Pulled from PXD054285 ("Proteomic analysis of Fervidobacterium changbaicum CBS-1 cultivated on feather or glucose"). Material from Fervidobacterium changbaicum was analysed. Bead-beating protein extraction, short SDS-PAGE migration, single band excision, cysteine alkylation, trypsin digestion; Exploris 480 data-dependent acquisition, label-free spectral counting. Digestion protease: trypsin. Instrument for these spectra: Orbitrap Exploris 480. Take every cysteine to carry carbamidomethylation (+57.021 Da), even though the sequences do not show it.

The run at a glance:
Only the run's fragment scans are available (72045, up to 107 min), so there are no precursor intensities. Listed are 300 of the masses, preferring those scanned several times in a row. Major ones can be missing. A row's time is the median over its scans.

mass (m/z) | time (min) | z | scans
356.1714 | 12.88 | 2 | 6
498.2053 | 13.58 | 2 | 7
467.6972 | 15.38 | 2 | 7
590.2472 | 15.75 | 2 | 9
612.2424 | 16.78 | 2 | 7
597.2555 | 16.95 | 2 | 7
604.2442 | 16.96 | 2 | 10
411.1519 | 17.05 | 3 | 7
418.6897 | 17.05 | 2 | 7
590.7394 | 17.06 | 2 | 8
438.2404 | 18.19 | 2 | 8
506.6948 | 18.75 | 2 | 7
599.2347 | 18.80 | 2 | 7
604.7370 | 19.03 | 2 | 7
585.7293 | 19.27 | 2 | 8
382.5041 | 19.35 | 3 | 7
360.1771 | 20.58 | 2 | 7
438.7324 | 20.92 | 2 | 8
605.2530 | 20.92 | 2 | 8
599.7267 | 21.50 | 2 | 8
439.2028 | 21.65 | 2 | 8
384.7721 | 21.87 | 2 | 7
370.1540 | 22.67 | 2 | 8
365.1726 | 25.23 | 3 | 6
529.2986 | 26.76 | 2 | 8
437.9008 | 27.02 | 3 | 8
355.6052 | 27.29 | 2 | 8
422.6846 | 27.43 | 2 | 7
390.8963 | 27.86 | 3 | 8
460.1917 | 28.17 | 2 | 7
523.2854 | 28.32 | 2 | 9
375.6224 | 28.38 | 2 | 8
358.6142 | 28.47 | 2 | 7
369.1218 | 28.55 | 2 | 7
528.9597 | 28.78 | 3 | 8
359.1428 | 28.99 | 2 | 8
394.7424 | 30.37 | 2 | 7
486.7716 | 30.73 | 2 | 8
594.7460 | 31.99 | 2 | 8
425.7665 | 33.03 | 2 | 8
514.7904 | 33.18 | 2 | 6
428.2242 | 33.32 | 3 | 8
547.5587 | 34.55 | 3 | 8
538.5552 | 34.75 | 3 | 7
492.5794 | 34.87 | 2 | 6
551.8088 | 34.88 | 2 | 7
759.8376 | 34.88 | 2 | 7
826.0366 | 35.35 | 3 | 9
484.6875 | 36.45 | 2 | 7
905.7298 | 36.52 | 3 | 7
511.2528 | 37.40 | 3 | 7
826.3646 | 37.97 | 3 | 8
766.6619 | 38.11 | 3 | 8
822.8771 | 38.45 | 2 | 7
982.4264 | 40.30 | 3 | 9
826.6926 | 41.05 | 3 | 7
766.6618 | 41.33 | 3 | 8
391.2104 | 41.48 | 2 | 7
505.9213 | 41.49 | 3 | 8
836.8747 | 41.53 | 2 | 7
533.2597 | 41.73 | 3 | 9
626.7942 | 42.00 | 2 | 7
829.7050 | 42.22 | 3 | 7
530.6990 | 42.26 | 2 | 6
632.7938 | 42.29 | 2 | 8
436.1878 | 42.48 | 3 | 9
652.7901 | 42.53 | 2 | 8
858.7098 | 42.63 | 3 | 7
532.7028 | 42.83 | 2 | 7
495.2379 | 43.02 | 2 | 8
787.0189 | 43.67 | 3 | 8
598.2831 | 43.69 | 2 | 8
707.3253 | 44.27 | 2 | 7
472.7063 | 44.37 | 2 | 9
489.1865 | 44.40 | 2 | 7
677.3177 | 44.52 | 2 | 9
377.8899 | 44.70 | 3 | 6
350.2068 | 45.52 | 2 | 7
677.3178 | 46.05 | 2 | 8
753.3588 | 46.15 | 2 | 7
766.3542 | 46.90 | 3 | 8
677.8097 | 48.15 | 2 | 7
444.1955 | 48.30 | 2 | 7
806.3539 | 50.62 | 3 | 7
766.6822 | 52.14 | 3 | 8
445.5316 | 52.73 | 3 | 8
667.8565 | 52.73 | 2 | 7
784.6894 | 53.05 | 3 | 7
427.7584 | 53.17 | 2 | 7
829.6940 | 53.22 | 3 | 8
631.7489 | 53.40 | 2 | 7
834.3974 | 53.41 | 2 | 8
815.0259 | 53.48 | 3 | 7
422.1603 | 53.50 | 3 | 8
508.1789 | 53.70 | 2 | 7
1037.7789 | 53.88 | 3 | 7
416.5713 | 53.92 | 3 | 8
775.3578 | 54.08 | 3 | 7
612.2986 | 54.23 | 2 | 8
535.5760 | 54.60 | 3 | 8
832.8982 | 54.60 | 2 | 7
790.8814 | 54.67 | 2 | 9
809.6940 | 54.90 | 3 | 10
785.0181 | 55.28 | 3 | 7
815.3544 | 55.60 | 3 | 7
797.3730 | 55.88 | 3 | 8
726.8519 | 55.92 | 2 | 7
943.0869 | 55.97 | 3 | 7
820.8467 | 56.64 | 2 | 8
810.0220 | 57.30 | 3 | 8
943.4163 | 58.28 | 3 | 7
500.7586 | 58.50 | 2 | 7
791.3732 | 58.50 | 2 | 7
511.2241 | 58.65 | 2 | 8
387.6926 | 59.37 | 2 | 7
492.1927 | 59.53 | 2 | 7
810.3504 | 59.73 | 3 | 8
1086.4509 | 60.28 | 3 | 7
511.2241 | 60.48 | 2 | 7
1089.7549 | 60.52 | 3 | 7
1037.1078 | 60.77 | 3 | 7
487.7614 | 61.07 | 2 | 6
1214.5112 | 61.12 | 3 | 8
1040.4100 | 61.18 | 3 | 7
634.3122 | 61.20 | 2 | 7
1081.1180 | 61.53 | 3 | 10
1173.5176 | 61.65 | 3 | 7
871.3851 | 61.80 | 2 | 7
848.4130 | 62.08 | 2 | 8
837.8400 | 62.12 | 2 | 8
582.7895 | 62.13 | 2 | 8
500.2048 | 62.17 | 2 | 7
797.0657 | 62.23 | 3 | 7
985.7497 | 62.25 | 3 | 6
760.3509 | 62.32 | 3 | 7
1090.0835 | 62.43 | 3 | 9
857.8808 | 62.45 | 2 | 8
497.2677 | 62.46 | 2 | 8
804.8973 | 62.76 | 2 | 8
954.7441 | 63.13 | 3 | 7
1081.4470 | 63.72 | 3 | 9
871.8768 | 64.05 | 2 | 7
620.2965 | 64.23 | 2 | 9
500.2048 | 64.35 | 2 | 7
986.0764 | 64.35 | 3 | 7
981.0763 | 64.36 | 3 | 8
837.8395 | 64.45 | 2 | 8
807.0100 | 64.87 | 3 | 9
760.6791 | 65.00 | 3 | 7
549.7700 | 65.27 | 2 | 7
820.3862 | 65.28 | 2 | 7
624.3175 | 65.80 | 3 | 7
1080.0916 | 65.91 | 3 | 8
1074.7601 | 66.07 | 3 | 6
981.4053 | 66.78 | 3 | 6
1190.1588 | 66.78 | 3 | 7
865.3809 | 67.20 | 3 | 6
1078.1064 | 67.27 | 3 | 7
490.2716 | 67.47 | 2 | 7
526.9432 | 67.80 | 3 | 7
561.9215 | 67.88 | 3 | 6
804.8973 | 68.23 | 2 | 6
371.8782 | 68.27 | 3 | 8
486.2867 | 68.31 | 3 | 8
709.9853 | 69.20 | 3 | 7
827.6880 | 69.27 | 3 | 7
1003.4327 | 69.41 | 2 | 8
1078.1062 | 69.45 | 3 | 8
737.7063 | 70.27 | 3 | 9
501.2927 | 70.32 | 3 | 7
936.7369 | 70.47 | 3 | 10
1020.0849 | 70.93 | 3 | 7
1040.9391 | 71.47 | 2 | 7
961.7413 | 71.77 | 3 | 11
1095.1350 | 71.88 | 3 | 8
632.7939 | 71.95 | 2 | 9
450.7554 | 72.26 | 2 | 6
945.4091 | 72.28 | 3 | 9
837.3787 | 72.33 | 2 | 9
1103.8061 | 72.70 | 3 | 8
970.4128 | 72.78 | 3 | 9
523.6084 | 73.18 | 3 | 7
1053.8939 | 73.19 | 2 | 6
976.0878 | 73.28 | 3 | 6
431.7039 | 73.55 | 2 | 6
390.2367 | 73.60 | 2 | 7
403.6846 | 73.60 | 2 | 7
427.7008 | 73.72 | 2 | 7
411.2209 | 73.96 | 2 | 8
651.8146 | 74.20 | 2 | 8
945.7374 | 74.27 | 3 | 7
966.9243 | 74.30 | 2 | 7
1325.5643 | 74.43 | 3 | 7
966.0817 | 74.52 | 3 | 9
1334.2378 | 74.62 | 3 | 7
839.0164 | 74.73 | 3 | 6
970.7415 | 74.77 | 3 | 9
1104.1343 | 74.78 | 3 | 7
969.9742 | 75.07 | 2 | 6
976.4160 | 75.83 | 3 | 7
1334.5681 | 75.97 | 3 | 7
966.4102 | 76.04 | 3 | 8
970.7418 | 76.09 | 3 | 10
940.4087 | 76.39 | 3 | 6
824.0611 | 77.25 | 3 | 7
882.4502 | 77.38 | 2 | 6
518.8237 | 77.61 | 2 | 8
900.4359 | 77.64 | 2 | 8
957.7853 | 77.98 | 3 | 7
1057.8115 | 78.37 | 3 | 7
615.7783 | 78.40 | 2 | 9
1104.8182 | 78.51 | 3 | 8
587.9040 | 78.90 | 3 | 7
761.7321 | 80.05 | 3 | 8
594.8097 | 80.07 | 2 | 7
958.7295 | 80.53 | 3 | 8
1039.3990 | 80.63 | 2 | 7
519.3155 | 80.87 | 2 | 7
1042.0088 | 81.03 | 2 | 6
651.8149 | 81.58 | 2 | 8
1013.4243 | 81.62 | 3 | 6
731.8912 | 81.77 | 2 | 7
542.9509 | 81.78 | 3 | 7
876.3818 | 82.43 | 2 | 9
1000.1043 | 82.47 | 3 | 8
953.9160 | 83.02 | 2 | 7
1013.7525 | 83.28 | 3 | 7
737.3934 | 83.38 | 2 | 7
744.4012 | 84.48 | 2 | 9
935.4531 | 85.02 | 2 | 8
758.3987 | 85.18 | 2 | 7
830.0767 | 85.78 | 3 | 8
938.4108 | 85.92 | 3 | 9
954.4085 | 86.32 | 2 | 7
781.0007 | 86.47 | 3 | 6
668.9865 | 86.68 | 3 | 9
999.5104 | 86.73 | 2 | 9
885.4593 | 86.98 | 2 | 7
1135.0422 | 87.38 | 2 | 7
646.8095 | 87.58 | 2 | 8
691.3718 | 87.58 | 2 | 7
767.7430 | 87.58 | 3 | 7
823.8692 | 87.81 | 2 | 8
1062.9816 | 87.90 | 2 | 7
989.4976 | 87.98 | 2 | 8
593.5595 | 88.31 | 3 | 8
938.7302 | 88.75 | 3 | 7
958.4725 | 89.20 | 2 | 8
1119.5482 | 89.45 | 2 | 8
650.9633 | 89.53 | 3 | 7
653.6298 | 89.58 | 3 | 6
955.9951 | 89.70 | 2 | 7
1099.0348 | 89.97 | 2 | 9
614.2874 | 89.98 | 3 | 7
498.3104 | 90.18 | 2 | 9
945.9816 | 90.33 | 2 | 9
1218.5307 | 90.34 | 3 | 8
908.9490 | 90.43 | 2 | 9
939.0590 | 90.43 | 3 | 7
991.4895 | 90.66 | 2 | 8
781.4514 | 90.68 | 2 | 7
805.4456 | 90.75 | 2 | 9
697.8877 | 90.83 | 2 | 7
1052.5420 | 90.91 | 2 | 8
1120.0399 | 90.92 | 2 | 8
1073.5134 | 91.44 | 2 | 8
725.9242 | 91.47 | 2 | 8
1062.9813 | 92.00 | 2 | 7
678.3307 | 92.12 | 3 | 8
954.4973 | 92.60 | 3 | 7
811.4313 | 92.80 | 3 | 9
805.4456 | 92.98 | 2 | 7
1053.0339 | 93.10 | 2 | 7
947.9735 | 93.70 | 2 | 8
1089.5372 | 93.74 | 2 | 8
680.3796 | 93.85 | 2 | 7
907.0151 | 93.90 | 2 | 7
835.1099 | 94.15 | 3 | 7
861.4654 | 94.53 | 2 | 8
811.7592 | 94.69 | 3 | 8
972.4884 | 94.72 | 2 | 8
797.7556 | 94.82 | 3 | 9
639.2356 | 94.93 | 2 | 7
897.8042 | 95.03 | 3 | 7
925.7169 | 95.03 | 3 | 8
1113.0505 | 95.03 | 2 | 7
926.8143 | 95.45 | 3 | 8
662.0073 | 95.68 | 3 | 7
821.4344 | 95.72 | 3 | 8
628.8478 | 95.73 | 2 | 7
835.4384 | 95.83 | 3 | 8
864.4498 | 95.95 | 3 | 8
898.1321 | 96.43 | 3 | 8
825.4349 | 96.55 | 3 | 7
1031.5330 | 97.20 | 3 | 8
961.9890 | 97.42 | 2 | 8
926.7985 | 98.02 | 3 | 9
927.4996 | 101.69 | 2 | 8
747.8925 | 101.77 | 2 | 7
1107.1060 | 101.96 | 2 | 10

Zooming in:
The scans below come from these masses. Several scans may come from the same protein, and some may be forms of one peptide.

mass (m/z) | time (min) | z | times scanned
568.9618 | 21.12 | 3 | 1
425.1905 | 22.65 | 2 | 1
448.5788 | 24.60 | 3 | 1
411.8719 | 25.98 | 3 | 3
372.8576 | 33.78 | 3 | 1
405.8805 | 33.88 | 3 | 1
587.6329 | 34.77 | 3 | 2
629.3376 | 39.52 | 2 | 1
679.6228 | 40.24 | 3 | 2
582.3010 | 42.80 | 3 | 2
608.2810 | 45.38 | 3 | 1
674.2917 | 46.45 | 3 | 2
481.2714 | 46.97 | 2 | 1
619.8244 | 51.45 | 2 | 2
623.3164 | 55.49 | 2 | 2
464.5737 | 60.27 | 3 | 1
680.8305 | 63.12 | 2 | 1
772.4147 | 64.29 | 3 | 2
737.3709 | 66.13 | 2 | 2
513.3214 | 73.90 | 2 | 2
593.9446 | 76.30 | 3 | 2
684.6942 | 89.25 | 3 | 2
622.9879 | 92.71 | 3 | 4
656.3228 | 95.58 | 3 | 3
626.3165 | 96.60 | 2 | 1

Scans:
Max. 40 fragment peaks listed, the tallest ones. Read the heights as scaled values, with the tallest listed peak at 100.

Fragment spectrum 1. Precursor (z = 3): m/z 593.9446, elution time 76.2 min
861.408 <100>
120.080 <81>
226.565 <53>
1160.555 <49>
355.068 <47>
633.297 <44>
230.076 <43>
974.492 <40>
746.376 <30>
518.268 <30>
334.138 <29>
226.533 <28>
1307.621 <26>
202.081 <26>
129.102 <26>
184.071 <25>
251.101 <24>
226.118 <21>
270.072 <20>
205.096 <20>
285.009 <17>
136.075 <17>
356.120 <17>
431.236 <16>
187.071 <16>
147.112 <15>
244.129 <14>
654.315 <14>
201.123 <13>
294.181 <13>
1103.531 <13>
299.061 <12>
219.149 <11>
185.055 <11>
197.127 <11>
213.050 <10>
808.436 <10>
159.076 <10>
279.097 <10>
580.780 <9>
Peak labels: 147.112 y1, 294.181 y2, 431.236 y3, 518.268 y4, 633.297 y5, 746.376 y6, 861.408 y7, 974.492 y8, 1103.531 y9, 1160.555 y10, 580.780 y10++, 1307.621 y11, 654.315 y11++, 230.076 b2, 129.102 y1-H2O, 213.050 b2-NH3, 270.072 b3-NH3, 356.120 b4-H2O, 202.081 a2, 159.076 int GE-CO, 187.071 int GE, 205.096 int FG, 226.118 int GSV-H2O, 244.129 int GSV, 334.138 int FGE, 120.080 immonium F
Proposed peptide: NDGSVFGEIDIDSHFK (99%)

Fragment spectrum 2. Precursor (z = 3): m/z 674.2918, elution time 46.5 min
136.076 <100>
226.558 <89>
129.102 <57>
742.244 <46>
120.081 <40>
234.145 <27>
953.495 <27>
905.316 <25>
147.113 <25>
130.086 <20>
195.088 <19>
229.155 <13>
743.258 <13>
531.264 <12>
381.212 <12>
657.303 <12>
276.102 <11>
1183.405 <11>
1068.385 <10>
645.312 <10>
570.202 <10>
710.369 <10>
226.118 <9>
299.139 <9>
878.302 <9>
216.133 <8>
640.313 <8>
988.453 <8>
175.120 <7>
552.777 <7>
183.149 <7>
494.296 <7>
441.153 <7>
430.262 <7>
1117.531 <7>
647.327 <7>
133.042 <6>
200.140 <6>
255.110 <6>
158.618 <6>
Peak labels: 147.113 y1, 234.145 y2, 381.212 y3, 494.296 y4, 710.369 y6, 953.495 y8, 640.313 y10++, 195.088 b2, 441.153 b4, 570.202 b5, 742.244 b7, 905.316 b8, 1068.385 b9, 1183.405 b10, 129.102 y1-H2O, 130.086 y1-NH3, 216.133 y2-H2O, 120.081 immonium F, 136.076 immonium Y
Proposed peptide: HGDMEGDYYDKSEIFSK (99%)

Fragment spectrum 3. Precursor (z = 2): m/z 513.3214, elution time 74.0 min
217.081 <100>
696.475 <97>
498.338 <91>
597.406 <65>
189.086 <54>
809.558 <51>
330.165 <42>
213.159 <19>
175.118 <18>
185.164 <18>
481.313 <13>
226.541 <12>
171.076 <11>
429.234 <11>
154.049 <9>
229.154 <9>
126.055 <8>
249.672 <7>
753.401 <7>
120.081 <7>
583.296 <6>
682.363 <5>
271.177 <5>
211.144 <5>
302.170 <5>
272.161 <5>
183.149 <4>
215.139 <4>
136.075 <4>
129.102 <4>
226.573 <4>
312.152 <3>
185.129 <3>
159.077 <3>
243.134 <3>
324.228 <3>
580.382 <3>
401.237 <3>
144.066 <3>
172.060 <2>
Peak labels: 175.118 y1, 498.338 y4, 249.672 y4++, 597.406 y5, 696.475 y6, 809.558 y7, 217.081 b2, 330.165 b3, 429.234 b4, 271.177 y2-NH3, 481.313 y4-NH3, 580.382 y5-NH3, 312.152 b3-H2O, 189.086 a2, 302.170 a3, 401.237 a4, 183.149 int PI-CO, 185.164 int IV-CO, 211.144 int PI, 213.159 int IV, 215.139 int EI-CO, 243.134 int EI, 324.228 int PIL
Proposed peptide: SEIVVPILR (99%)

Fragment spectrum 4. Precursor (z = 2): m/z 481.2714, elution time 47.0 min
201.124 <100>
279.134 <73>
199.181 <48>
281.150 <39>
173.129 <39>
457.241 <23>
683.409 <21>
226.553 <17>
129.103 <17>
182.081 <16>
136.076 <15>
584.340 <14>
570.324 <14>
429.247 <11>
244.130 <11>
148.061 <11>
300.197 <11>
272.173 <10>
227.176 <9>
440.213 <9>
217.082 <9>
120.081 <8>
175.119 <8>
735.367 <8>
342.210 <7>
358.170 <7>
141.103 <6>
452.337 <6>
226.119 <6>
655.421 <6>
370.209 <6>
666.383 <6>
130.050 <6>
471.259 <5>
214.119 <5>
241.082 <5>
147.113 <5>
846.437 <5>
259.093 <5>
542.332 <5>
Peak labels: 182.081 y1, 279.134 y2, 735.367 y6, 227.176 b2, 584.340 b5, 683.409 b6, 342.210 b6++, 666.383 b6-NH3, 199.181 a2, 358.170 int DKN, 457.241 int DKNV, 471.259 int LDKN, 136.076 immonium Y
Proposed peptide: LLDKNVPY (95%)

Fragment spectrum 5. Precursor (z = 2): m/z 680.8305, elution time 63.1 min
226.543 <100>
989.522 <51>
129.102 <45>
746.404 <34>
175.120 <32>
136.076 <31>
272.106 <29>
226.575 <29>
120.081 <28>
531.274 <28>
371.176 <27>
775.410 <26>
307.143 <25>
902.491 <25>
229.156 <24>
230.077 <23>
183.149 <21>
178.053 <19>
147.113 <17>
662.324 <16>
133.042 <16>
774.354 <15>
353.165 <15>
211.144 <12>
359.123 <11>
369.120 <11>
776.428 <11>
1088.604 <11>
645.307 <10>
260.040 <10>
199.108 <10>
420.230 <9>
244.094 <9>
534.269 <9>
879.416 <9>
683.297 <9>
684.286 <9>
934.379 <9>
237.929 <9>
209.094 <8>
Peak labels: 147.113 y1, 307.143 y2, 420.230 y3, 534.269 y4, 662.324 y5, 775.410 y6, 230.077 b2, 359.123 b3, 129.102 y1-H2O, 645.307 y5-NH3, 133.042 immonium C(cam)
Proposed peptide: DNENLLQNICK (99%)

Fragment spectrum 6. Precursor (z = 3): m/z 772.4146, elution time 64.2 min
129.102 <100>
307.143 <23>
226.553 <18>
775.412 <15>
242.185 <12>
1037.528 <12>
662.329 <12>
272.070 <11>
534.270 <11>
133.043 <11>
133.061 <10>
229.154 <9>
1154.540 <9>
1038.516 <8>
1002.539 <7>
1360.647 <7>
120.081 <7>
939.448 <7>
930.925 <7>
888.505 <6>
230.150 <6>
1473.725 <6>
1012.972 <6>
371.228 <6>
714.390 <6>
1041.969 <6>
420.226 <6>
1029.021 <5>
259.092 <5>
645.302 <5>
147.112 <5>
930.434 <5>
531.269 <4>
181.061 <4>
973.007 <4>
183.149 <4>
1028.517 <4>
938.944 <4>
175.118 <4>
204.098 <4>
Relative to scan 5, the neutral mass is about 954.58 Da heavier. The peaks in common include scan 5's y1, y2, y3, y4, y5 and y6.
Peak labels: 147.112 y1, 307.143 y2, 420.226 y3, 534.270 y4, 662.329 y5, 775.412 y6, 888.505 y7, 1002.539 y8, 1360.647 y11, 1473.725 y12, 973.007 y16++, 1037.528 y17++, 242.185 b2, 371.228 b3, 129.102 y1-H2O, 645.302 y5-NH3, 1028.517 y17-H2O++, 1029.021 y17-NH3++, 133.043 immonium C(cam)
Proposed peptide: LKEEITKLDNENLLQNICK (99%)

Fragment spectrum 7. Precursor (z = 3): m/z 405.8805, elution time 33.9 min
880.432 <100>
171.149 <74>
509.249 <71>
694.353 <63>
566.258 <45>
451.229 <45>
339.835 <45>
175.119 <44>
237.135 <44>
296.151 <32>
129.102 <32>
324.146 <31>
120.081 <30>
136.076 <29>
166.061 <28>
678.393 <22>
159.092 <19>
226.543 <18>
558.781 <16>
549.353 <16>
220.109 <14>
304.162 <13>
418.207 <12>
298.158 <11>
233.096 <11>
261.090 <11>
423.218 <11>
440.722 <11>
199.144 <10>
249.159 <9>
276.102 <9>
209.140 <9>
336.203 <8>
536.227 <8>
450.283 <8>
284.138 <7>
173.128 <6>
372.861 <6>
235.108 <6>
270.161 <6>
Peak labels: 175.119 y1, 304.162 y2, 451.229 y3, 566.258 y4, 694.353 y5, 880.432 y6, 440.722 y6++, 509.249 y7++, 339.835 y7+++, 558.781 y8++, 372.861 y8+++, 199.144 b2, 336.203 b3, 171.149 a2, 209.140 int VH-CO, 237.135 int VH, 296.151 int HW-CO, 324.146 int HW, 423.218 int VHW, 120.081 immonium F, 159.092 immonium W
Proposed peptide: VVHWKDFER (99%)

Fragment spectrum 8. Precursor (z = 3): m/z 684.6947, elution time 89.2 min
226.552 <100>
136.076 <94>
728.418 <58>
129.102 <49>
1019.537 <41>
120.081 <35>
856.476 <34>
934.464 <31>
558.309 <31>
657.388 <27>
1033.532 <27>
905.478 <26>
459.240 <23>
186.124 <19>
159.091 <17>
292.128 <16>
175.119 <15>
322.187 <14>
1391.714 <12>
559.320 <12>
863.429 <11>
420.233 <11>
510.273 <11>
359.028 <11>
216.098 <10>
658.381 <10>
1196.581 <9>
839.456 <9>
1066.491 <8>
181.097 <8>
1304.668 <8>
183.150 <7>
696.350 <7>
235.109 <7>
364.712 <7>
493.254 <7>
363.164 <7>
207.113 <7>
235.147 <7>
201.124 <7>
Peak labels: 175.119 y1, 322.187 y2, 459.240 y3, 558.309 y4, 657.388 y5, 728.418 y6, 364.712 y6++, 856.476 y7, 1019.537 y8, 510.273 y8++, 1304.668 y11, 1391.714 y12, 696.350 y12++, 186.124 b2, 863.429 b8, 934.464 b9, 1033.532 b10, 1196.581 b11, 839.456 y7-NH3, 420.233 y7-NH3++, 201.124 int LS, 207.113 int FS-CO, 216.098 int SQ, 235.109 int FS, 292.128 int YQ, 363.164 int FSQ, 120.081 immonium F, 136.076 immonium Y
Proposed peptide: GKFSQLSDAVYQAVVHFR (99%)

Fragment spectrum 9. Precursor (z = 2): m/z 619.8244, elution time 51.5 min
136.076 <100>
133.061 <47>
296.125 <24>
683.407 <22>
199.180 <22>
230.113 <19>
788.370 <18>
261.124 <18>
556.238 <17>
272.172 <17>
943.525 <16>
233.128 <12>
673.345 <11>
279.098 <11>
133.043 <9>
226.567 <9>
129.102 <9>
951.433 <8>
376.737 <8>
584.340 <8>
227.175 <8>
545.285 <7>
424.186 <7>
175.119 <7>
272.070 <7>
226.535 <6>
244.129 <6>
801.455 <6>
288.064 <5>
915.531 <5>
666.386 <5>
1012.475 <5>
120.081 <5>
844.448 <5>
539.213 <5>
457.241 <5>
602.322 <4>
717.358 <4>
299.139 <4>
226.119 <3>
Relative to scan 4, the neutral mass is about 277.11 Da heavier. Shared peaks include scan 4's b2, b5 and b6. Shifted by that mass: that scan's y2 to 556.238 (y4 here), y6 to 1012.475 (y8 here).
Peak labels: 133.061 y1, 296.125 y2, 556.238 y4, 1012.475 y8, 227.175 b2, 584.340 b5, 683.407 b6, 943.525 b8, 279.098 y2-NH3, 539.213 y4-NH3, 666.386 b6-NH3, 545.285 b9-NH3++, 199.180 a2, 915.531 a8, 233.128 int PY-CO, 244.129 int DK, 261.124 int PY, 424.186 int PYY, 457.241 int DKNV, 136.076 immonium Y
Proposed peptide: LLDKNVPYYN (99%)

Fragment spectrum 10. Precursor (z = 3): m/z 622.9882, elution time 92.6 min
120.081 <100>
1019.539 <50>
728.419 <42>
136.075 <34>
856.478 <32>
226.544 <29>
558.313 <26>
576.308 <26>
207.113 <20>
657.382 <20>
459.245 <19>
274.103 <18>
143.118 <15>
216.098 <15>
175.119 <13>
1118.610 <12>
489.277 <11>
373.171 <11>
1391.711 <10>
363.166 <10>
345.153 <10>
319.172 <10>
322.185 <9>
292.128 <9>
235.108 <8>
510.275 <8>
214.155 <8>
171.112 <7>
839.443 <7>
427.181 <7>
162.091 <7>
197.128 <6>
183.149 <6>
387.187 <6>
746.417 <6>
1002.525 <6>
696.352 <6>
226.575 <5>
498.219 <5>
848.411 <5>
Compared with scan 8, the neutral mass is about 185.12 Da lighter. Recurring here: scan 8's y4, y5, y6, y7, y8, y8++, y12 and y12++. Moved by the same mass: that scan's b10 to 848.411 (b8 here).
Peak labels: 175.119 y1, 322.185 y2, 459.245 y3, 558.313 y4, 657.382 y5, 728.419 y6, 856.478 y7, 1019.539 y8, 510.275 y8++, 1118.610 y9, 1391.711 y12, 696.352 y12++, 235.108 b2, 363.166 b3, 848.411 b8, 839.443 y7-NH3, 345.153 b3-H2O, 207.113 a2, 143.118 int AV-CO, 171.112 int AV, 216.098 int SQ, 274.103 int SDA, 292.128 int YQ, 373.171 int SDAV, 387.187 int LSDA, 120.081 immonium F, 136.075 immonium Y
Proposed peptide: FSQLSDAVYQAVVHFR (99%)

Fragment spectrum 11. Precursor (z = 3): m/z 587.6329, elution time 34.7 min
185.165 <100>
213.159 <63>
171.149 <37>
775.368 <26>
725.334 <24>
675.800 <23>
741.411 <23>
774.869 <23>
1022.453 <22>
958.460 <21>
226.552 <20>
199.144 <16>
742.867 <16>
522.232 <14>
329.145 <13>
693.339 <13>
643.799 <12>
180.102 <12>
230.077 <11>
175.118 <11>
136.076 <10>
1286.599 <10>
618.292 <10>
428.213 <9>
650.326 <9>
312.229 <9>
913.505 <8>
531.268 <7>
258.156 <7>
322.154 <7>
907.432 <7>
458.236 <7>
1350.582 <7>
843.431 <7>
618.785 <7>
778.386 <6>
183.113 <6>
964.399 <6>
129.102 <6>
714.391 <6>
Peak labels: 175.118 y1, 322.154 y2, 522.232 y4, 650.326 y5, 778.386 y6, 907.432 y7, 1022.453 y8, 618.292 y10++, 1350.582 y11, 675.800 y11++, 725.334 y12++, 774.869 y13++, 213.159 b2, 312.229 b3, 258.156 y2-CH4SO, 458.236 y4-CH4SO, 714.391 y6-CH4SO, 843.431 y7-CH4SO, 958.460 y8-CH4SO, 1286.599 y11-CH4SO, 643.799 y11-CH4SO++, 693.339 y12-CH4SO++, 742.867 y13-CH4SO++, 185.165 a2, 171.149 int VV-CO, 199.144 int VV, 230.077 int DN, 329.145 int VDN, 428.213 int VVDN, 775.368 y13++ 13C
Proposed peptide: IVVVDNVDEQKAEM(ox)R (99%)

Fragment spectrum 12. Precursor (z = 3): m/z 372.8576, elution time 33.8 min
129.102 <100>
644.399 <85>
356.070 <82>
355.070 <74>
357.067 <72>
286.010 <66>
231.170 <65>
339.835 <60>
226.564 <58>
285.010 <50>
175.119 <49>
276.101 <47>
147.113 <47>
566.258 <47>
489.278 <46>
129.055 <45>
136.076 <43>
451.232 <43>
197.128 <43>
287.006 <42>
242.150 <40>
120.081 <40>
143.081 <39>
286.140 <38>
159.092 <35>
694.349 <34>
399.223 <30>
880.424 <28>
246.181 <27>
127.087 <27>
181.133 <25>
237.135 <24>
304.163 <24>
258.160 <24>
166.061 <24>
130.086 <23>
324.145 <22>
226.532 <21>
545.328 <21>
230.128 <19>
Compared with scan 7, the neutral mass is about 99.07 Da lighter. The peaks in common include scan 7's y1, y2, y3, y4, y5, y6 and y7+++. Shifted by that mass: that scan's b3 to 237.135 (b2 here).
Peak labels: 175.119 y1, 304.163 y2, 451.232 y3, 566.258 y4, 694.349 y5, 880.424 y6, 339.835 y7+++, 237.135 b2, 120.081 immonium F, 159.092 immonium W
Proposed peptide: VHWKDFER (99%)

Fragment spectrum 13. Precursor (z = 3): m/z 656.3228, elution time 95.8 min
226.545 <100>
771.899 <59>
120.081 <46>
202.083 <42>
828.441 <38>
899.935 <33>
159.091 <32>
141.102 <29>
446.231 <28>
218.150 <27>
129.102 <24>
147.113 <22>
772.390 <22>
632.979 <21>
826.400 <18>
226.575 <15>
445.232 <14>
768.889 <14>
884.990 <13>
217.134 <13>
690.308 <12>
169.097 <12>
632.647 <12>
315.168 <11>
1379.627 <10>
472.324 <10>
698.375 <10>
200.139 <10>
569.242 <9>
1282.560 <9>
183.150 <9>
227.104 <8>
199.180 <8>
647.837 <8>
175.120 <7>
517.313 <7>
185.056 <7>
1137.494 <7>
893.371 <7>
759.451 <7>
Peak labels: 147.113 y1, 218.150 y2, 517.313 y4, 768.889 y12++, 826.400 y13++, 899.935 y14++, 632.647 y15+++, 169.097 b2, 129.102 y1-H2O, 200.139 y2-H2O, 315.168 y5-NH3++, 141.102 a2, 120.081 immonium F, 159.091 immonium W, 632.979 y15+++ 13C
Proposed peptide: APFDERDTEFLEWIAK (90%)

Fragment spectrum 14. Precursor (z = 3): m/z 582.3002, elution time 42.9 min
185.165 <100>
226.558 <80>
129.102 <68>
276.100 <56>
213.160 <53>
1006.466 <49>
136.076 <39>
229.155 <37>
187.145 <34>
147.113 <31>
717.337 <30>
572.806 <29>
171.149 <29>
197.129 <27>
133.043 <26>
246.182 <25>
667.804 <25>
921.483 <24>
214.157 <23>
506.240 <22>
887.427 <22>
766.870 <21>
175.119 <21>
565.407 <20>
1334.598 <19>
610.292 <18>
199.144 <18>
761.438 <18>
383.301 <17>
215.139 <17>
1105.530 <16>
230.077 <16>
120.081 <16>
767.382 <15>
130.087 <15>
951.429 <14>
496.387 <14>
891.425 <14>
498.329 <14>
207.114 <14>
Against scan 11, the neutral mass is about 16.00 Da lighter. The peaks in common include scan 11's b2 and y1. Shifted by that mass, divided by the ion's charge: that scan's y4 to 506.240, y8 to 1006.466, y10++ to 610.292, y11 to 1334.598, y11++ to 667.804.
Peak labels: 175.119 y1, 506.240 y4, 1006.466 y8, 1105.530 y9, 610.292 y10++, 1334.598 y11, 667.804 y11++, 717.337 y12++, 766.870 y13++, 213.160 b2, 185.165 a2
Proposed peptide: IVVVDNVDEQKAEMR (99%)

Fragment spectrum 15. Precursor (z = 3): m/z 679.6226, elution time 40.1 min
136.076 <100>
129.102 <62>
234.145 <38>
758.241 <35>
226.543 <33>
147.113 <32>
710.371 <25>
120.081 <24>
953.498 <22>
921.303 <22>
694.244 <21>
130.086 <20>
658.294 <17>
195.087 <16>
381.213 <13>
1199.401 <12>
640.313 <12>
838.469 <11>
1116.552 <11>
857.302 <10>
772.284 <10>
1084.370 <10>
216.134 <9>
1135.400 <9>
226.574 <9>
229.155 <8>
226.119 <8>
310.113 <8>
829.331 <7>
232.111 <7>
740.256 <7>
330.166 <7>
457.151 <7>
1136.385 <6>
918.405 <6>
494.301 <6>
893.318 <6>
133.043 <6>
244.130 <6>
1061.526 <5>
Relative to scan 2, the neutral mass is about 15.99 Da heavier. Recurring here: scan 2's b2, y1, y2, y3, y4, y6, y8 and y10++. Moved by the same mass: scan 2's b4 to 457.151, b7 to 758.241, b8 to 921.303, b9 to 1084.370, b10 to 1199.401.
Peak labels: 147.113 y1, 234.145 y2, 381.213 y3, 494.301 y4, 710.371 y6, 838.469 y7, 953.498 y8, 1116.552 y9, 640.313 y10++, 195.087 b2, 310.113 b3, 457.151 b4, 758.241 b7, 921.303 b8, 1084.370 b9, 1199.401 b10, 772.284 b13++, 129.102 y1-H2O, 130.086 y1-NH3, 216.134 y2-H2O, 694.244 b7-CH4SO, 857.302 b8-CH4SO, 1135.400 b10-CH4SO, 658.294 parent-CH4SO+++, 244.130 int DK, 330.166 int SEI, 120.081 immonium F, 136.076 immonium Y
Proposed peptide: HGDM(ox)EGDYYDKSEIFSK (99%)

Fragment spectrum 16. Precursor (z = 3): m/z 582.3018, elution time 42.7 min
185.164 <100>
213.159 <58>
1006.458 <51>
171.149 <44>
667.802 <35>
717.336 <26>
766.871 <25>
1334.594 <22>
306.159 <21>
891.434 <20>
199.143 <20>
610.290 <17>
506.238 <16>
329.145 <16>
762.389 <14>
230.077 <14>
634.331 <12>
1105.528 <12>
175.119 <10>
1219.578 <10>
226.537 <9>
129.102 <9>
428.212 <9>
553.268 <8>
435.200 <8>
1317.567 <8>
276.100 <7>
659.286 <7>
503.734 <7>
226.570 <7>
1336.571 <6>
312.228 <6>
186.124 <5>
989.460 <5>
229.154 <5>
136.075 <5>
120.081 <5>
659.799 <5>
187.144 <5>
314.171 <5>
The same precursor as scan 14 and at about the same time. Shared peaks include scan 14's y4, y8, y9, y10++, y11, y11++, y12++ and y13++.
Peak labels: 175.119 y1, 306.159 y2, 435.200 y3, 506.238 y4, 634.331 y5, 762.389 y6, 891.434 y7, 1006.458 y8, 503.734 y8++, 1105.528 y9, 553.268 y9++, 1219.578 y10, 610.290 y10++, 1334.594 y11, 667.802 y11++, 717.336 y12++, 766.871 y13++, 213.159 b2, 312.228 b3, 1317.567 y11-NH3, 659.286 y11-NH3++, 185.164 a2, 171.149 int VV-CO, 199.143 int VV, 230.077 int DN, 314.171 int VVD, 329.145 int VDN, 428.212 int VVDN
Proposed peptide: IVVVDNVDEQKAEMR (99%)

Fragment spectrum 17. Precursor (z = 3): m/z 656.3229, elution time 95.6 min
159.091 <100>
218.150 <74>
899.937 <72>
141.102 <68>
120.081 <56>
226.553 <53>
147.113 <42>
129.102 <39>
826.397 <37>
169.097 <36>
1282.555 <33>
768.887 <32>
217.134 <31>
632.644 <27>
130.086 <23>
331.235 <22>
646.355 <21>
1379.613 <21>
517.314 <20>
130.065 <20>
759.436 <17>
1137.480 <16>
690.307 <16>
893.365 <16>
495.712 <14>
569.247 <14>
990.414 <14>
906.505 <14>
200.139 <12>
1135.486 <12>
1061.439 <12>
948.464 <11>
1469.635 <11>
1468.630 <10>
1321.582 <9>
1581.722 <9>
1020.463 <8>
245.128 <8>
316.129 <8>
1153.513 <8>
Same precursor as scan 13 and at about the same time. Shared peaks include that scan's b2, y1, y2, y4, y12++, y13++, y14++ and y15+++.
Peak labels: 147.113 y1, 218.150 y2, 331.235 y3, 517.314 y4, 646.355 y5, 759.436 y6, 906.505 y7, 768.887 y12++, 826.397 y13++, 899.937 y14++, 948.464 y15++, 632.644 y15+++, 169.097 b2, 1061.439 b9, 1321.582 b11, 129.102 y1-H2O, 130.086 y1-NH3, 200.139 y2-H2O, 141.102 a2, 217.134 int PF-CO, 245.128 int PF, 316.129 int EW, 120.081 immonium F, 159.091 immonium W
Proposed peptide: APFDERDTEFLEWIAK (99%)

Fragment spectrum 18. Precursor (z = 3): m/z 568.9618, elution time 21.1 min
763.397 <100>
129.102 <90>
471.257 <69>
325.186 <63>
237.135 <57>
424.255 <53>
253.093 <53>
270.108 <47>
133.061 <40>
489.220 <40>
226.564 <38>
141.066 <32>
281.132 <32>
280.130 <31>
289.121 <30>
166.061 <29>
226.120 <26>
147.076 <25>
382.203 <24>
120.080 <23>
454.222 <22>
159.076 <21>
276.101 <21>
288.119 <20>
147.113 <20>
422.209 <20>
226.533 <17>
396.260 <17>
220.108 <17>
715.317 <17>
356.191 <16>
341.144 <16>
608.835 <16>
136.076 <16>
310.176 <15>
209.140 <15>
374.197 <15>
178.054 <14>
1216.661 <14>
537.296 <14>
Peak labels: 147.113 y1, 310.176 y2, 537.296 y4, 763.397 y6, 382.203 y6++, 1216.661 y10, 608.835 y10++, 237.135 b2, 374.197 b3, 489.220 b4, 715.317 b6, 422.209 b7++, 129.102 y1-H2O, 147.076 y2-NH3++, 209.140 a2, 341.144 int PEN, 136.076 immonium Y
Proposed peptide: VHHDPEKVPENLYK (99%)

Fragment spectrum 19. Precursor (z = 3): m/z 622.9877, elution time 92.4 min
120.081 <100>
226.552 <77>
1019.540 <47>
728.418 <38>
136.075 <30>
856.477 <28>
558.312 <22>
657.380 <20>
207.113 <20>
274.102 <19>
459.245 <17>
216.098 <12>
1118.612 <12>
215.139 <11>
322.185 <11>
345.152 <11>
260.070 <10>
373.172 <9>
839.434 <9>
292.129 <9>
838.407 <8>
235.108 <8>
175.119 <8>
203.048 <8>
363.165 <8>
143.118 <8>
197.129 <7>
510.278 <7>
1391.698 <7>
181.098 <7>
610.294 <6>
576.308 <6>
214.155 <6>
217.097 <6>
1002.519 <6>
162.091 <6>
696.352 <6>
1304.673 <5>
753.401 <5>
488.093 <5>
Same precursor as scan 10 and at about the same time. Recurring here: scan 10's y5, y6, y7, y8, y8++, y9, y12 and y12++.
Peak labels: 175.119 y1, 322.185 y2, 459.245 y3, 558.312 y4, 657.380 y5, 728.418 y6, 856.477 y7, 1019.540 y8, 510.278 y8++, 1118.612 y9, 1304.673 y11, 1391.698 y12, 696.352 y12++, 235.108 b2, 363.165 b3, 1002.519 y8-NH3, 217.097 b2-H2O, 345.152 b3-H2O, 838.407 b15-NH3++, 207.113 a2, 216.098 int SQ, 274.102 int SDA, 292.129 int YQ, 373.172 int SDAV, 120.081 immonium F, 136.075 immonium Y
Proposed peptide: FSQLSDAVYQAVVHFR (99%)

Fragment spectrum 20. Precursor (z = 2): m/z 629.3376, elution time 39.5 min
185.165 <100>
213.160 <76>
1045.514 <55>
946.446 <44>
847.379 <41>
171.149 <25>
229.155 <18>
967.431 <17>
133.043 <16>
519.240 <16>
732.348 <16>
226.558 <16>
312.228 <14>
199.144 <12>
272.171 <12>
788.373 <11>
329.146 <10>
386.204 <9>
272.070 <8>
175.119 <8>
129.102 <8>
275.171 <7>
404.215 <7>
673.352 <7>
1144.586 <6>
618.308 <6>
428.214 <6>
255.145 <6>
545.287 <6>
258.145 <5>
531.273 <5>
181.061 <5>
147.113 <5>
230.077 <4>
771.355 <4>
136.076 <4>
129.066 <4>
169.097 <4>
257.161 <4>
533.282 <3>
Relative to scan 14, this peptide measures about 487.22 Da lighter. The peaks in common include scan 14's b2. Moved by the same mass: that scan's y8 to 519.240 (y4 here), y9 to 618.308 (y5 here), y11 to 847.379 (y7 here).
Peak labels: 147.113 y1, 275.171 y2, 404.215 y3, 519.240 y4, 618.308 y5, 732.348 y6, 847.379 y7, 946.446 y8, 1045.514 y9, 1144.586 y10, 213.160 b2, 312.228 b3, 129.102 y1-H2O, 257.161 y2-H2O, 258.145 y2-NH3, 386.204 y3-H2O, 185.165 a2, 171.149 int VV-CO, 199.144 int VV, 230.077 int DN, 329.146 int VDN, 428.214 int VVDN
Proposed peptide: IVVVDNVDEQK (99%)

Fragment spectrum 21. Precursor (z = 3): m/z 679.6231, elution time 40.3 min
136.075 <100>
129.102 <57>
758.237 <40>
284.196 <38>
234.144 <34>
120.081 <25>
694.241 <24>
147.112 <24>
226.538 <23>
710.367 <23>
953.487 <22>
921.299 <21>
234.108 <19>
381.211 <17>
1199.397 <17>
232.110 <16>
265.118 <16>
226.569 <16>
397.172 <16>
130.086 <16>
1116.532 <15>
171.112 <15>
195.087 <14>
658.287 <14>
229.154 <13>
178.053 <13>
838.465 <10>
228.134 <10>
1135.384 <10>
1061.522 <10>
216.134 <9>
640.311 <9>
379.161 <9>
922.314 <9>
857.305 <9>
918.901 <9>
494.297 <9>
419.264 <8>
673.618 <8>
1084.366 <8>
Same precursor as scan 15 and at about the same time. Shared peaks include scan 15's y1, y2, y3, y4, y6, y7, y8 and y10++.
Peak labels: 147.112 y1, 234.144 y2, 381.211 y3, 494.297 y4, 710.367 y6, 838.465 y7, 953.487 y8, 640.311 y10++, 195.087 b2, 758.237 b7, 921.299 b8, 1084.366 b9, 1199.397 b10, 129.102 y1-H2O, 130.086 y1-NH3, 216.134 y2-H2O, 694.241 b7-CH4SO, 857.305 b8-CH4SO, 658.287 parent-CH4SO+++, 673.618 parent-H2O+++, 120.081 immonium F, 136.075 immonium Y
Proposed peptide: HGDM(ox)EGDYYDKSEIFSK (99%)

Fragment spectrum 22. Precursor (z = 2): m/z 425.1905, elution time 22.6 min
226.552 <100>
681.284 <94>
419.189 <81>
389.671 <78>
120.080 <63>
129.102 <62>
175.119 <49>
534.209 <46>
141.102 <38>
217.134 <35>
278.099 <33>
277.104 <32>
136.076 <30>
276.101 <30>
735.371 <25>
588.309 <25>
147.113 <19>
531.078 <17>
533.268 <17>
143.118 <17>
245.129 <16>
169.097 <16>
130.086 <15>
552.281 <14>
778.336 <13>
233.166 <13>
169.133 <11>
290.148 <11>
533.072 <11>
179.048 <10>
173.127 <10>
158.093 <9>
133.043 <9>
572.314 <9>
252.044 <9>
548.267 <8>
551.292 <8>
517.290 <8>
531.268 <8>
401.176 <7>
Peak labels: 290.148 y2, 419.189 y3, 534.209 y4, 681.284 y5, 778.336 y6, 389.671 y6++, 169.097 b2, 401.176 y3-H2O, 141.102 a2, 217.134 int PF-CO, 245.129 int PF, 120.080 immonium F
Proposed peptide: APFDERD (99%)

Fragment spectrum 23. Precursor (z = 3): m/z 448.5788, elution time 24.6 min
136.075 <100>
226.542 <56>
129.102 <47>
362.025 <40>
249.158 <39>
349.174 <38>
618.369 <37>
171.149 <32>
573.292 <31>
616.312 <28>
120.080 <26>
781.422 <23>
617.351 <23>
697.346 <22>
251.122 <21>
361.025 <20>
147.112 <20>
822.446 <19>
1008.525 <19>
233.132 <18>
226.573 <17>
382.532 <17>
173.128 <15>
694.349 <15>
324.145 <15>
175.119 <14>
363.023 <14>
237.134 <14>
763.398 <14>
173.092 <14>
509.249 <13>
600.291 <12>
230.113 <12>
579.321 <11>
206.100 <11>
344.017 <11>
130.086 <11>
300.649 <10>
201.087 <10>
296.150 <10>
Relative to scan 7, this peptide measures about 128.09 Da heavier. Shifted by that mass, divided by the ion's charge: scan 7's y3 to 579.321 (y4 here), y4 to 694.349 (y5 here), y5 to 822.446 (y6 here), y6 to 1008.525 (y7 here), y7++ to 573.292 (y8++ here).
Peak labels: 147.112 y1, 579.321 y4, 694.349 y5, 822.446 y6, 1008.525 y7, 573.292 y8++, 382.532 y8+++, 129.102 y1-H2O, 130.086 y1-NH3, 171.149 a2, 120.080 immonium F
Proposed peptide: VVHWKDFERK (99%)

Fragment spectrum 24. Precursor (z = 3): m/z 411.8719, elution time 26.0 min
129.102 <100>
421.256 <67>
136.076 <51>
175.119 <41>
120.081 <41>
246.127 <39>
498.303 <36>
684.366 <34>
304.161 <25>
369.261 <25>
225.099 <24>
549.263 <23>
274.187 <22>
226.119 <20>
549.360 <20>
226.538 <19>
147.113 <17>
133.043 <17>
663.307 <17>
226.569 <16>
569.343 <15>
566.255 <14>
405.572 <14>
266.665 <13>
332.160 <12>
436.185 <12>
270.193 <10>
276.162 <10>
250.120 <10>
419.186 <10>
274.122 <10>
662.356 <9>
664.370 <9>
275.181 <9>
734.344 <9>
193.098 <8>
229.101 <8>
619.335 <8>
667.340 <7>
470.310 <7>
Peak labels: 175.119 y1, 304.161 y2, 419.186 y3, 566.255 y4, 663.307 y5, 332.160 y5++, 734.344 y6, 225.099 b2, 120.081 immonium F
Proposed peptide: SHFKAPFDER (99%)

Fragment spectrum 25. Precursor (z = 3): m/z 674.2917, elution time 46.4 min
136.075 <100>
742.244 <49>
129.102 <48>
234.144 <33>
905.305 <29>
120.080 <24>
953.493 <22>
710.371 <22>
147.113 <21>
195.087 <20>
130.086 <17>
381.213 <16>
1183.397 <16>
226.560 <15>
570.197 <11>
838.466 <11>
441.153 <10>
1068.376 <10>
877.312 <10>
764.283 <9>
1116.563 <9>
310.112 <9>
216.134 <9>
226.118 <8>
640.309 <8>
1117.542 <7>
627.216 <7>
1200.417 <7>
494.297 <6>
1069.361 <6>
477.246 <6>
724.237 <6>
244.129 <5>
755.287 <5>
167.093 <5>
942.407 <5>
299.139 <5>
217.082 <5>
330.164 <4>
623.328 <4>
The same precursor as scan 2 and at about the same time. Shared peaks include scan 2's b10, y1, y2, y3, y4, y6, y8 and y10++.
Peak labels: 147.113 y1, 234.144 y2, 381.213 y3, 494.297 y4, 710.371 y6, 838.466 y7, 953.493 y8, 477.246 y8++, 1116.563 y9, 640.309 y10++, 942.407 y16++, 195.087 b2, 310.112 b3, 441.153 b4, 570.197 b5, 627.216 b6, 742.244 b7, 905.305 b8, 1068.376 b9, 1183.397 b10, 764.283 b13++, 129.102 y1-H2O, 130.086 y1-NH3, 216.134 y2-H2O, 724.237 b7-H2O, 755.287 b13-H2O++, 167.093 a2, 877.312 a8, 217.082 int SE, 244.129 int DK, 330.164 int SEI, 120.080 immonium F, 136.075 immonium Y
Proposed peptide: HGDMEGDYYDKSEIFSK (99%)

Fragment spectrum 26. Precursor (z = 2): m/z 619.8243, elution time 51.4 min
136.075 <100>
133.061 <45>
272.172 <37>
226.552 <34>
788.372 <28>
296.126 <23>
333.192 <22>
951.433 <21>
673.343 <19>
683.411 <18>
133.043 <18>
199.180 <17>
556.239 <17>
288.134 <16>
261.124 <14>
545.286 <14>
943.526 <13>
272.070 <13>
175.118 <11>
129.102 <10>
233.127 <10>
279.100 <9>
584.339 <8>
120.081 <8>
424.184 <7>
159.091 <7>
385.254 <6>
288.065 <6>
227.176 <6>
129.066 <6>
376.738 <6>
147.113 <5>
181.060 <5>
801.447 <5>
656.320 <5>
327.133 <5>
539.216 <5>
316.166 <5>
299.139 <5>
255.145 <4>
Same precursor as scan 9 and at about the same time. Recurring here: scan 9's b2, b5, b6, b8, y1, y2 and y4.
Peak labels: 133.061 y1, 296.126 y2, 556.239 y4, 227.176 b2, 584.339 b5, 683.411 b6, 943.526 b8, 279.100 y2-NH3, 539.216 y4-NH3, 545.286 b9-NH3++, 199.180 a2, 233.127 int PY-CO, 261.124 int PY, 299.139 int YY-CO, 327.133 int YY, 424.184 int PYY, 136.075 immonium Y
Proposed peptide: LLDKNVPYYN (99%)

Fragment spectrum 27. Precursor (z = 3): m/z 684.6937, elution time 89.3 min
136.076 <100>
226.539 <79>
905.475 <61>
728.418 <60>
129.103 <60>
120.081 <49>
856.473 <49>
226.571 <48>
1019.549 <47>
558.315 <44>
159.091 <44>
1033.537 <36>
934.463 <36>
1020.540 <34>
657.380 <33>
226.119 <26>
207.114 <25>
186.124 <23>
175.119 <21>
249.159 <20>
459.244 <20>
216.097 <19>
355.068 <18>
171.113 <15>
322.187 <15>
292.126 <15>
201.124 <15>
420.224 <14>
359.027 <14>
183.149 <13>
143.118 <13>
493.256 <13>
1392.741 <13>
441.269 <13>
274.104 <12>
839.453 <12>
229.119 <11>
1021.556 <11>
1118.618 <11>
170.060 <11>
The same precursor as scan 8 and at about the same time. Shared peaks include scan 8's y1, y2, y3, y4, y5, y6, y7 and y8.
Peak labels: 175.119 y1, 322.187 y2, 459.244 y3, 558.315 y4, 657.380 y5, 728.418 y6, 856.473 y7, 1019.549 y8, 1118.618 y9, 186.124 b2, 420.224 b4, 934.463 b9, 1033.537 b10, 839.453 y7-NH3, 143.118 int AV-CO, 171.113 int AV, 201.124 int LS, 216.097 int SQ, 274.104 int SDA, 120.081 immonium F, 136.076 immonium Y
Proposed peptide: GKFSQLSDAVYQAVVHFR (99%)

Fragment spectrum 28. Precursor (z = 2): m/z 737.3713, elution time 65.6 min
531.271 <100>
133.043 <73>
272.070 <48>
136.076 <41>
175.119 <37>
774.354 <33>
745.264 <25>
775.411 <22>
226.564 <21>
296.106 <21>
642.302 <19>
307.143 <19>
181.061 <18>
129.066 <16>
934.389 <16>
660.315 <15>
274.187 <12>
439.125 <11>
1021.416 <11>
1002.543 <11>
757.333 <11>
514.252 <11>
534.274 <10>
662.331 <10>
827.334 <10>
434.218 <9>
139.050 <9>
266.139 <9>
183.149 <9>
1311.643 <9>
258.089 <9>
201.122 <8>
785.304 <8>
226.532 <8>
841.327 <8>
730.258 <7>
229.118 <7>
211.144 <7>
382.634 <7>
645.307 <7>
Compared with scan 5, this peptide measures about 113.08 Da heavier. Recurring here: scan 5's y2, y4, y5 and y6.
Peak labels: 307.143 y2, 534.274 y4, 662.331 y5, 775.411 y6, 1002.543 y8, 229.118 b2, 645.307 y5-NH3, 201.122 a2, 133.043 immonium C(cam)
Proposed peptide: LDNENLLQNICK (90%)

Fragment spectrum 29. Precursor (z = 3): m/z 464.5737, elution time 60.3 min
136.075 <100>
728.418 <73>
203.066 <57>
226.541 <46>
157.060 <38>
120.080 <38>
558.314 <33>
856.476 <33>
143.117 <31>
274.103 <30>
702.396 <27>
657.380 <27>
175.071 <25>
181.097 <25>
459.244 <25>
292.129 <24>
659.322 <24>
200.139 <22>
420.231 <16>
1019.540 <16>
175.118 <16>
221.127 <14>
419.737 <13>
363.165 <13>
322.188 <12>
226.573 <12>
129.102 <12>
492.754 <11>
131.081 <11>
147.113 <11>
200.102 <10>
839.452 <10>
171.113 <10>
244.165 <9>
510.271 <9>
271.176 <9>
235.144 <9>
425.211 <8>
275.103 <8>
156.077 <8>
Compared with scan 19, this peptide measures about 475.24 Da lighter. Shared peaks include scan 19's y2, y3, y4, y5, y6, y7, y8 and y8++.
Peak labels: 175.118 y1, 322.188 y2, 459.244 y3, 558.314 y4, 657.380 y5, 728.418 y6, 856.476 y7, 1019.540 y8, 510.271 y8++, 203.066 b2, 274.103 b3, 839.452 y7-NH3, 420.231 y7-NH3++, 175.071 a2, 143.117 int AV-CO, 171.113 int AV, 200.102 int QA, 292.129 int YQ, 363.165 int YQA, 120.080 immonium F, 136.075 immonium Y
Proposed peptide: SDAVYQAVVHFR (99%)

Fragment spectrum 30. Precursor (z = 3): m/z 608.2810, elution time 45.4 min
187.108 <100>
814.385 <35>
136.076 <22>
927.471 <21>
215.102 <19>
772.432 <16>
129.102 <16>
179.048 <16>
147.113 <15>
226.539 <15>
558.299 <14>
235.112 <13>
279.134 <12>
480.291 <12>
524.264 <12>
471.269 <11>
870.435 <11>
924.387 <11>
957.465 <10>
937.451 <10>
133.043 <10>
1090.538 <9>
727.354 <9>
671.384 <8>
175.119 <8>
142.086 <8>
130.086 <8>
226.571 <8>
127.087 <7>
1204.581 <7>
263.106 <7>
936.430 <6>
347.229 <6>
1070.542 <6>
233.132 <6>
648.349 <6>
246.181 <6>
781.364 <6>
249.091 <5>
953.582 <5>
Peak labels: 147.113 y1, 246.181 y2, 480.291 y4, 727.354 y6, 814.385 y7, 927.471 y8, 1090.538 y9, 1204.581 y10, 215.102 b2, 129.102 y1-H2O, 130.086 y1-NH3, 187.108 a2, 133.043 immonium C(cam), 136.076 immonium Y
Proposed peptide: DVSSETNYLSCSPHVK (99%)

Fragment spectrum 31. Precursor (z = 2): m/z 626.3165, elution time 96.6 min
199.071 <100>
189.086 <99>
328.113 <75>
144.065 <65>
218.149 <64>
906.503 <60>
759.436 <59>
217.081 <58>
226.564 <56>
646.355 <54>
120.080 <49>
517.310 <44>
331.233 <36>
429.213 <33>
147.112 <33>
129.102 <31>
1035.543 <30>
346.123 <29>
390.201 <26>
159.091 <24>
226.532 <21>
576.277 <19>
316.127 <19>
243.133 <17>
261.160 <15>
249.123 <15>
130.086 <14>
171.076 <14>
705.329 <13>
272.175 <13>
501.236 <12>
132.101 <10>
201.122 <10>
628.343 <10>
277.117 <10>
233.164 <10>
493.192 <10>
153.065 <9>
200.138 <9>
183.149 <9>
Against scan 13, the neutral mass is about 715.33 Da lighter. The peaks in common include scan 13's y1, y2 and y4.
Peak labels: 147.112 y1, 218.149 y2, 331.233 y3, 517.310 y4, 646.355 y5, 759.436 y6, 906.503 y7, 1035.543 y8, 217.081 b2, 346.123 b3, 493.192 b4, 129.102 y1-H2O, 130.086 y1-NH3, 200.138 y2-H2O, 201.122 y2-NH3, 628.343 y5-H2O, 199.071 b2-H2O, 328.113 b3-H2O, 189.086 a2, 233.164 int FL-CO, 243.133 int LE, 249.123 int EF-CO, 261.160 int FL, 277.117 int EF, 316.127 int EW, 390.201 int EFL, 429.213 int LEW, 576.277 int FLEW, 120.080 immonium F, 159.091 immonium W
Proposed peptide: DTEFLEWIAK (99%)

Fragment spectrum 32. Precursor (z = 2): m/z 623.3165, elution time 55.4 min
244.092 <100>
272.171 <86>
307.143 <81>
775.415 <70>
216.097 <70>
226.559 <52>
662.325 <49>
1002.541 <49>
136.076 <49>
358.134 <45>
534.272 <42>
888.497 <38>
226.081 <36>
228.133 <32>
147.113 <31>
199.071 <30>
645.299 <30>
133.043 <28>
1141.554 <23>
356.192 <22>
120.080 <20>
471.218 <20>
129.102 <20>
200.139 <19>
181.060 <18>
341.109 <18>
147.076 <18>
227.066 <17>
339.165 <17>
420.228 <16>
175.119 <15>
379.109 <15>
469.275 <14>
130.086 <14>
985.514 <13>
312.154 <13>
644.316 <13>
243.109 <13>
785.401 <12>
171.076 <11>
Against scan 5, this peptide measures about 115.03 Da lighter. The peaks in common include scan 5's y1, y2, y3, y4, y5 and y6. Moved by the same mass: scan 5's b3 to 244.092 (b2 here).
Peak labels: 147.113 y1, 307.143 y2, 420.228 y3, 534.272 y4, 662.325 y5, 775.415 y6, 888.497 y7, 1002.541 y8, 244.092 b2, 358.134 b3, 471.218 b4, 129.102 y1-H2O, 130.086 y1-NH3, 645.299 y5-NH3, 985.514 y8-NH3, 226.081 b2-H2O, 227.066 b2-NH3, 341.109 b3-NH3, 216.097 a2, 200.139 int NL-CO, 228.133 int NL, 243.109 int QN, 356.192 int LQN, 469.275 int NLLQ, 133.043 immonium C(cam)
Proposed peptide: NENLLQNICK (99%)

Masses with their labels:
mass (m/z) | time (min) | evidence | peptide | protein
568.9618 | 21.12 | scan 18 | VHHDPEKVPENLYK | Diguanylate cyclase (A0ABX5QQU9)
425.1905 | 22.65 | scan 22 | APFDERD | Diguanylate cyclase (A0ABX5QQU9)
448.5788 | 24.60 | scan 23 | VVHWKDFERK | Diguanylate cyclase (A0ABX5QQU9)
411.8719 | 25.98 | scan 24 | SHFKAPFDER | Diguanylate cyclase (A0ABX5QQU9)
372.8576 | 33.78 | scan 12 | VHWKDFER | Diguanylate cyclase (A0ABX5QQU9)
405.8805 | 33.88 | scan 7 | VVHWKDFER | Diguanylate cyclase (A0ABX5QQU9)
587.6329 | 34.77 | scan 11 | IVVVDNVDEQKAEM(ox)R | Diguanylate cyclase (A0ABX5QQU9)
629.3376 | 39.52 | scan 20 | IVVVDNVDEQK | Diguanylate cyclase (A0ABX5QQU9)
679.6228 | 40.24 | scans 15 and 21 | HGDM(ox)EGDYYDKSEIFSK | Diguanylate cyclase (A0ABX5QQU9)
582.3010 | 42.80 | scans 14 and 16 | IVVVDNVDEQKAEMR | Diguanylate cyclase (A0ABX5QQU9)
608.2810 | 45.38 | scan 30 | DVSSETNYLSCSPHVK | Diguanylate cyclase (A0ABX5QQU9)
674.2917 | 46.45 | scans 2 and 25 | HGDMEGDYYDKSEIFSK | Diguanylate cyclase (A0ABX5QQU9)
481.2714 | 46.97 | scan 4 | LLDKNVPY | Diguanylate cyclase (A0ABX5QQU9)
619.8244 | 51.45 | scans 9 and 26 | LLDKNVPYYN | Diguanylate cyclase (A0ABX5QQU9)
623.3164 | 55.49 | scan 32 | NENLLQNICK | Diguanylate cyclase (A0ABX5QQU9)
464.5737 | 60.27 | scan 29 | SDAVYQAVVHFR | Diguanylate cyclase (A0ABX5QQU9)
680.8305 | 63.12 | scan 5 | DNENLLQNICK | Diguanylate cyclase (A0ABX5QQU9)
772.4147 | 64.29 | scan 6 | LKEEITKLDNENLLQNICK | Diguanylate cyclase (A0ABX5QQU9)
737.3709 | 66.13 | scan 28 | LDNENLLQNICK | Diguanylate cyclase (A0ABX5QQU9)
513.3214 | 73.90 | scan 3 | SEIVVPILR | Diguanylate cyclase (A0ABX5QQU9)
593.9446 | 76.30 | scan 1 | NDGSVFGEIDIDSHFK | Diguanylate cyclase (A0ABX5QQU9)
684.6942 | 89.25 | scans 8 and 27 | GKFSQLSDAVYQAVVHFR | Diguanylate cyclase (A0ABX5QQU9)
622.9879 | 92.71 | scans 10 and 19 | FSQLSDAVYQAVVHFR | Diguanylate cyclase (A0ABX5QQU9)
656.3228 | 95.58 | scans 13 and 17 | APFDERDTEFLEWIAK | Diguanylate cyclase (A0ABX5QQU9)
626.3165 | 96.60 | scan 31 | DTEFLEWIAK | Diguanylate cyclase (A0ABX5QQU9)

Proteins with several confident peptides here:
- Scans 1, 2, 3, 4, 5, 6, 7, 8, 9, 10, 11, 12, 13, 14, 15, 16, 17, 18, 19, 20, 21, 22, 23, 24, 25, 26, 27, 28, 29, 30, 31 and 32: 23 peptides of Diguanylate cyclase (CBS1_03215, A0ABX5QQU9). These scans cover residues 129-192, 243-299, 305-314, 344-357 and 373-387 of its 774 residues.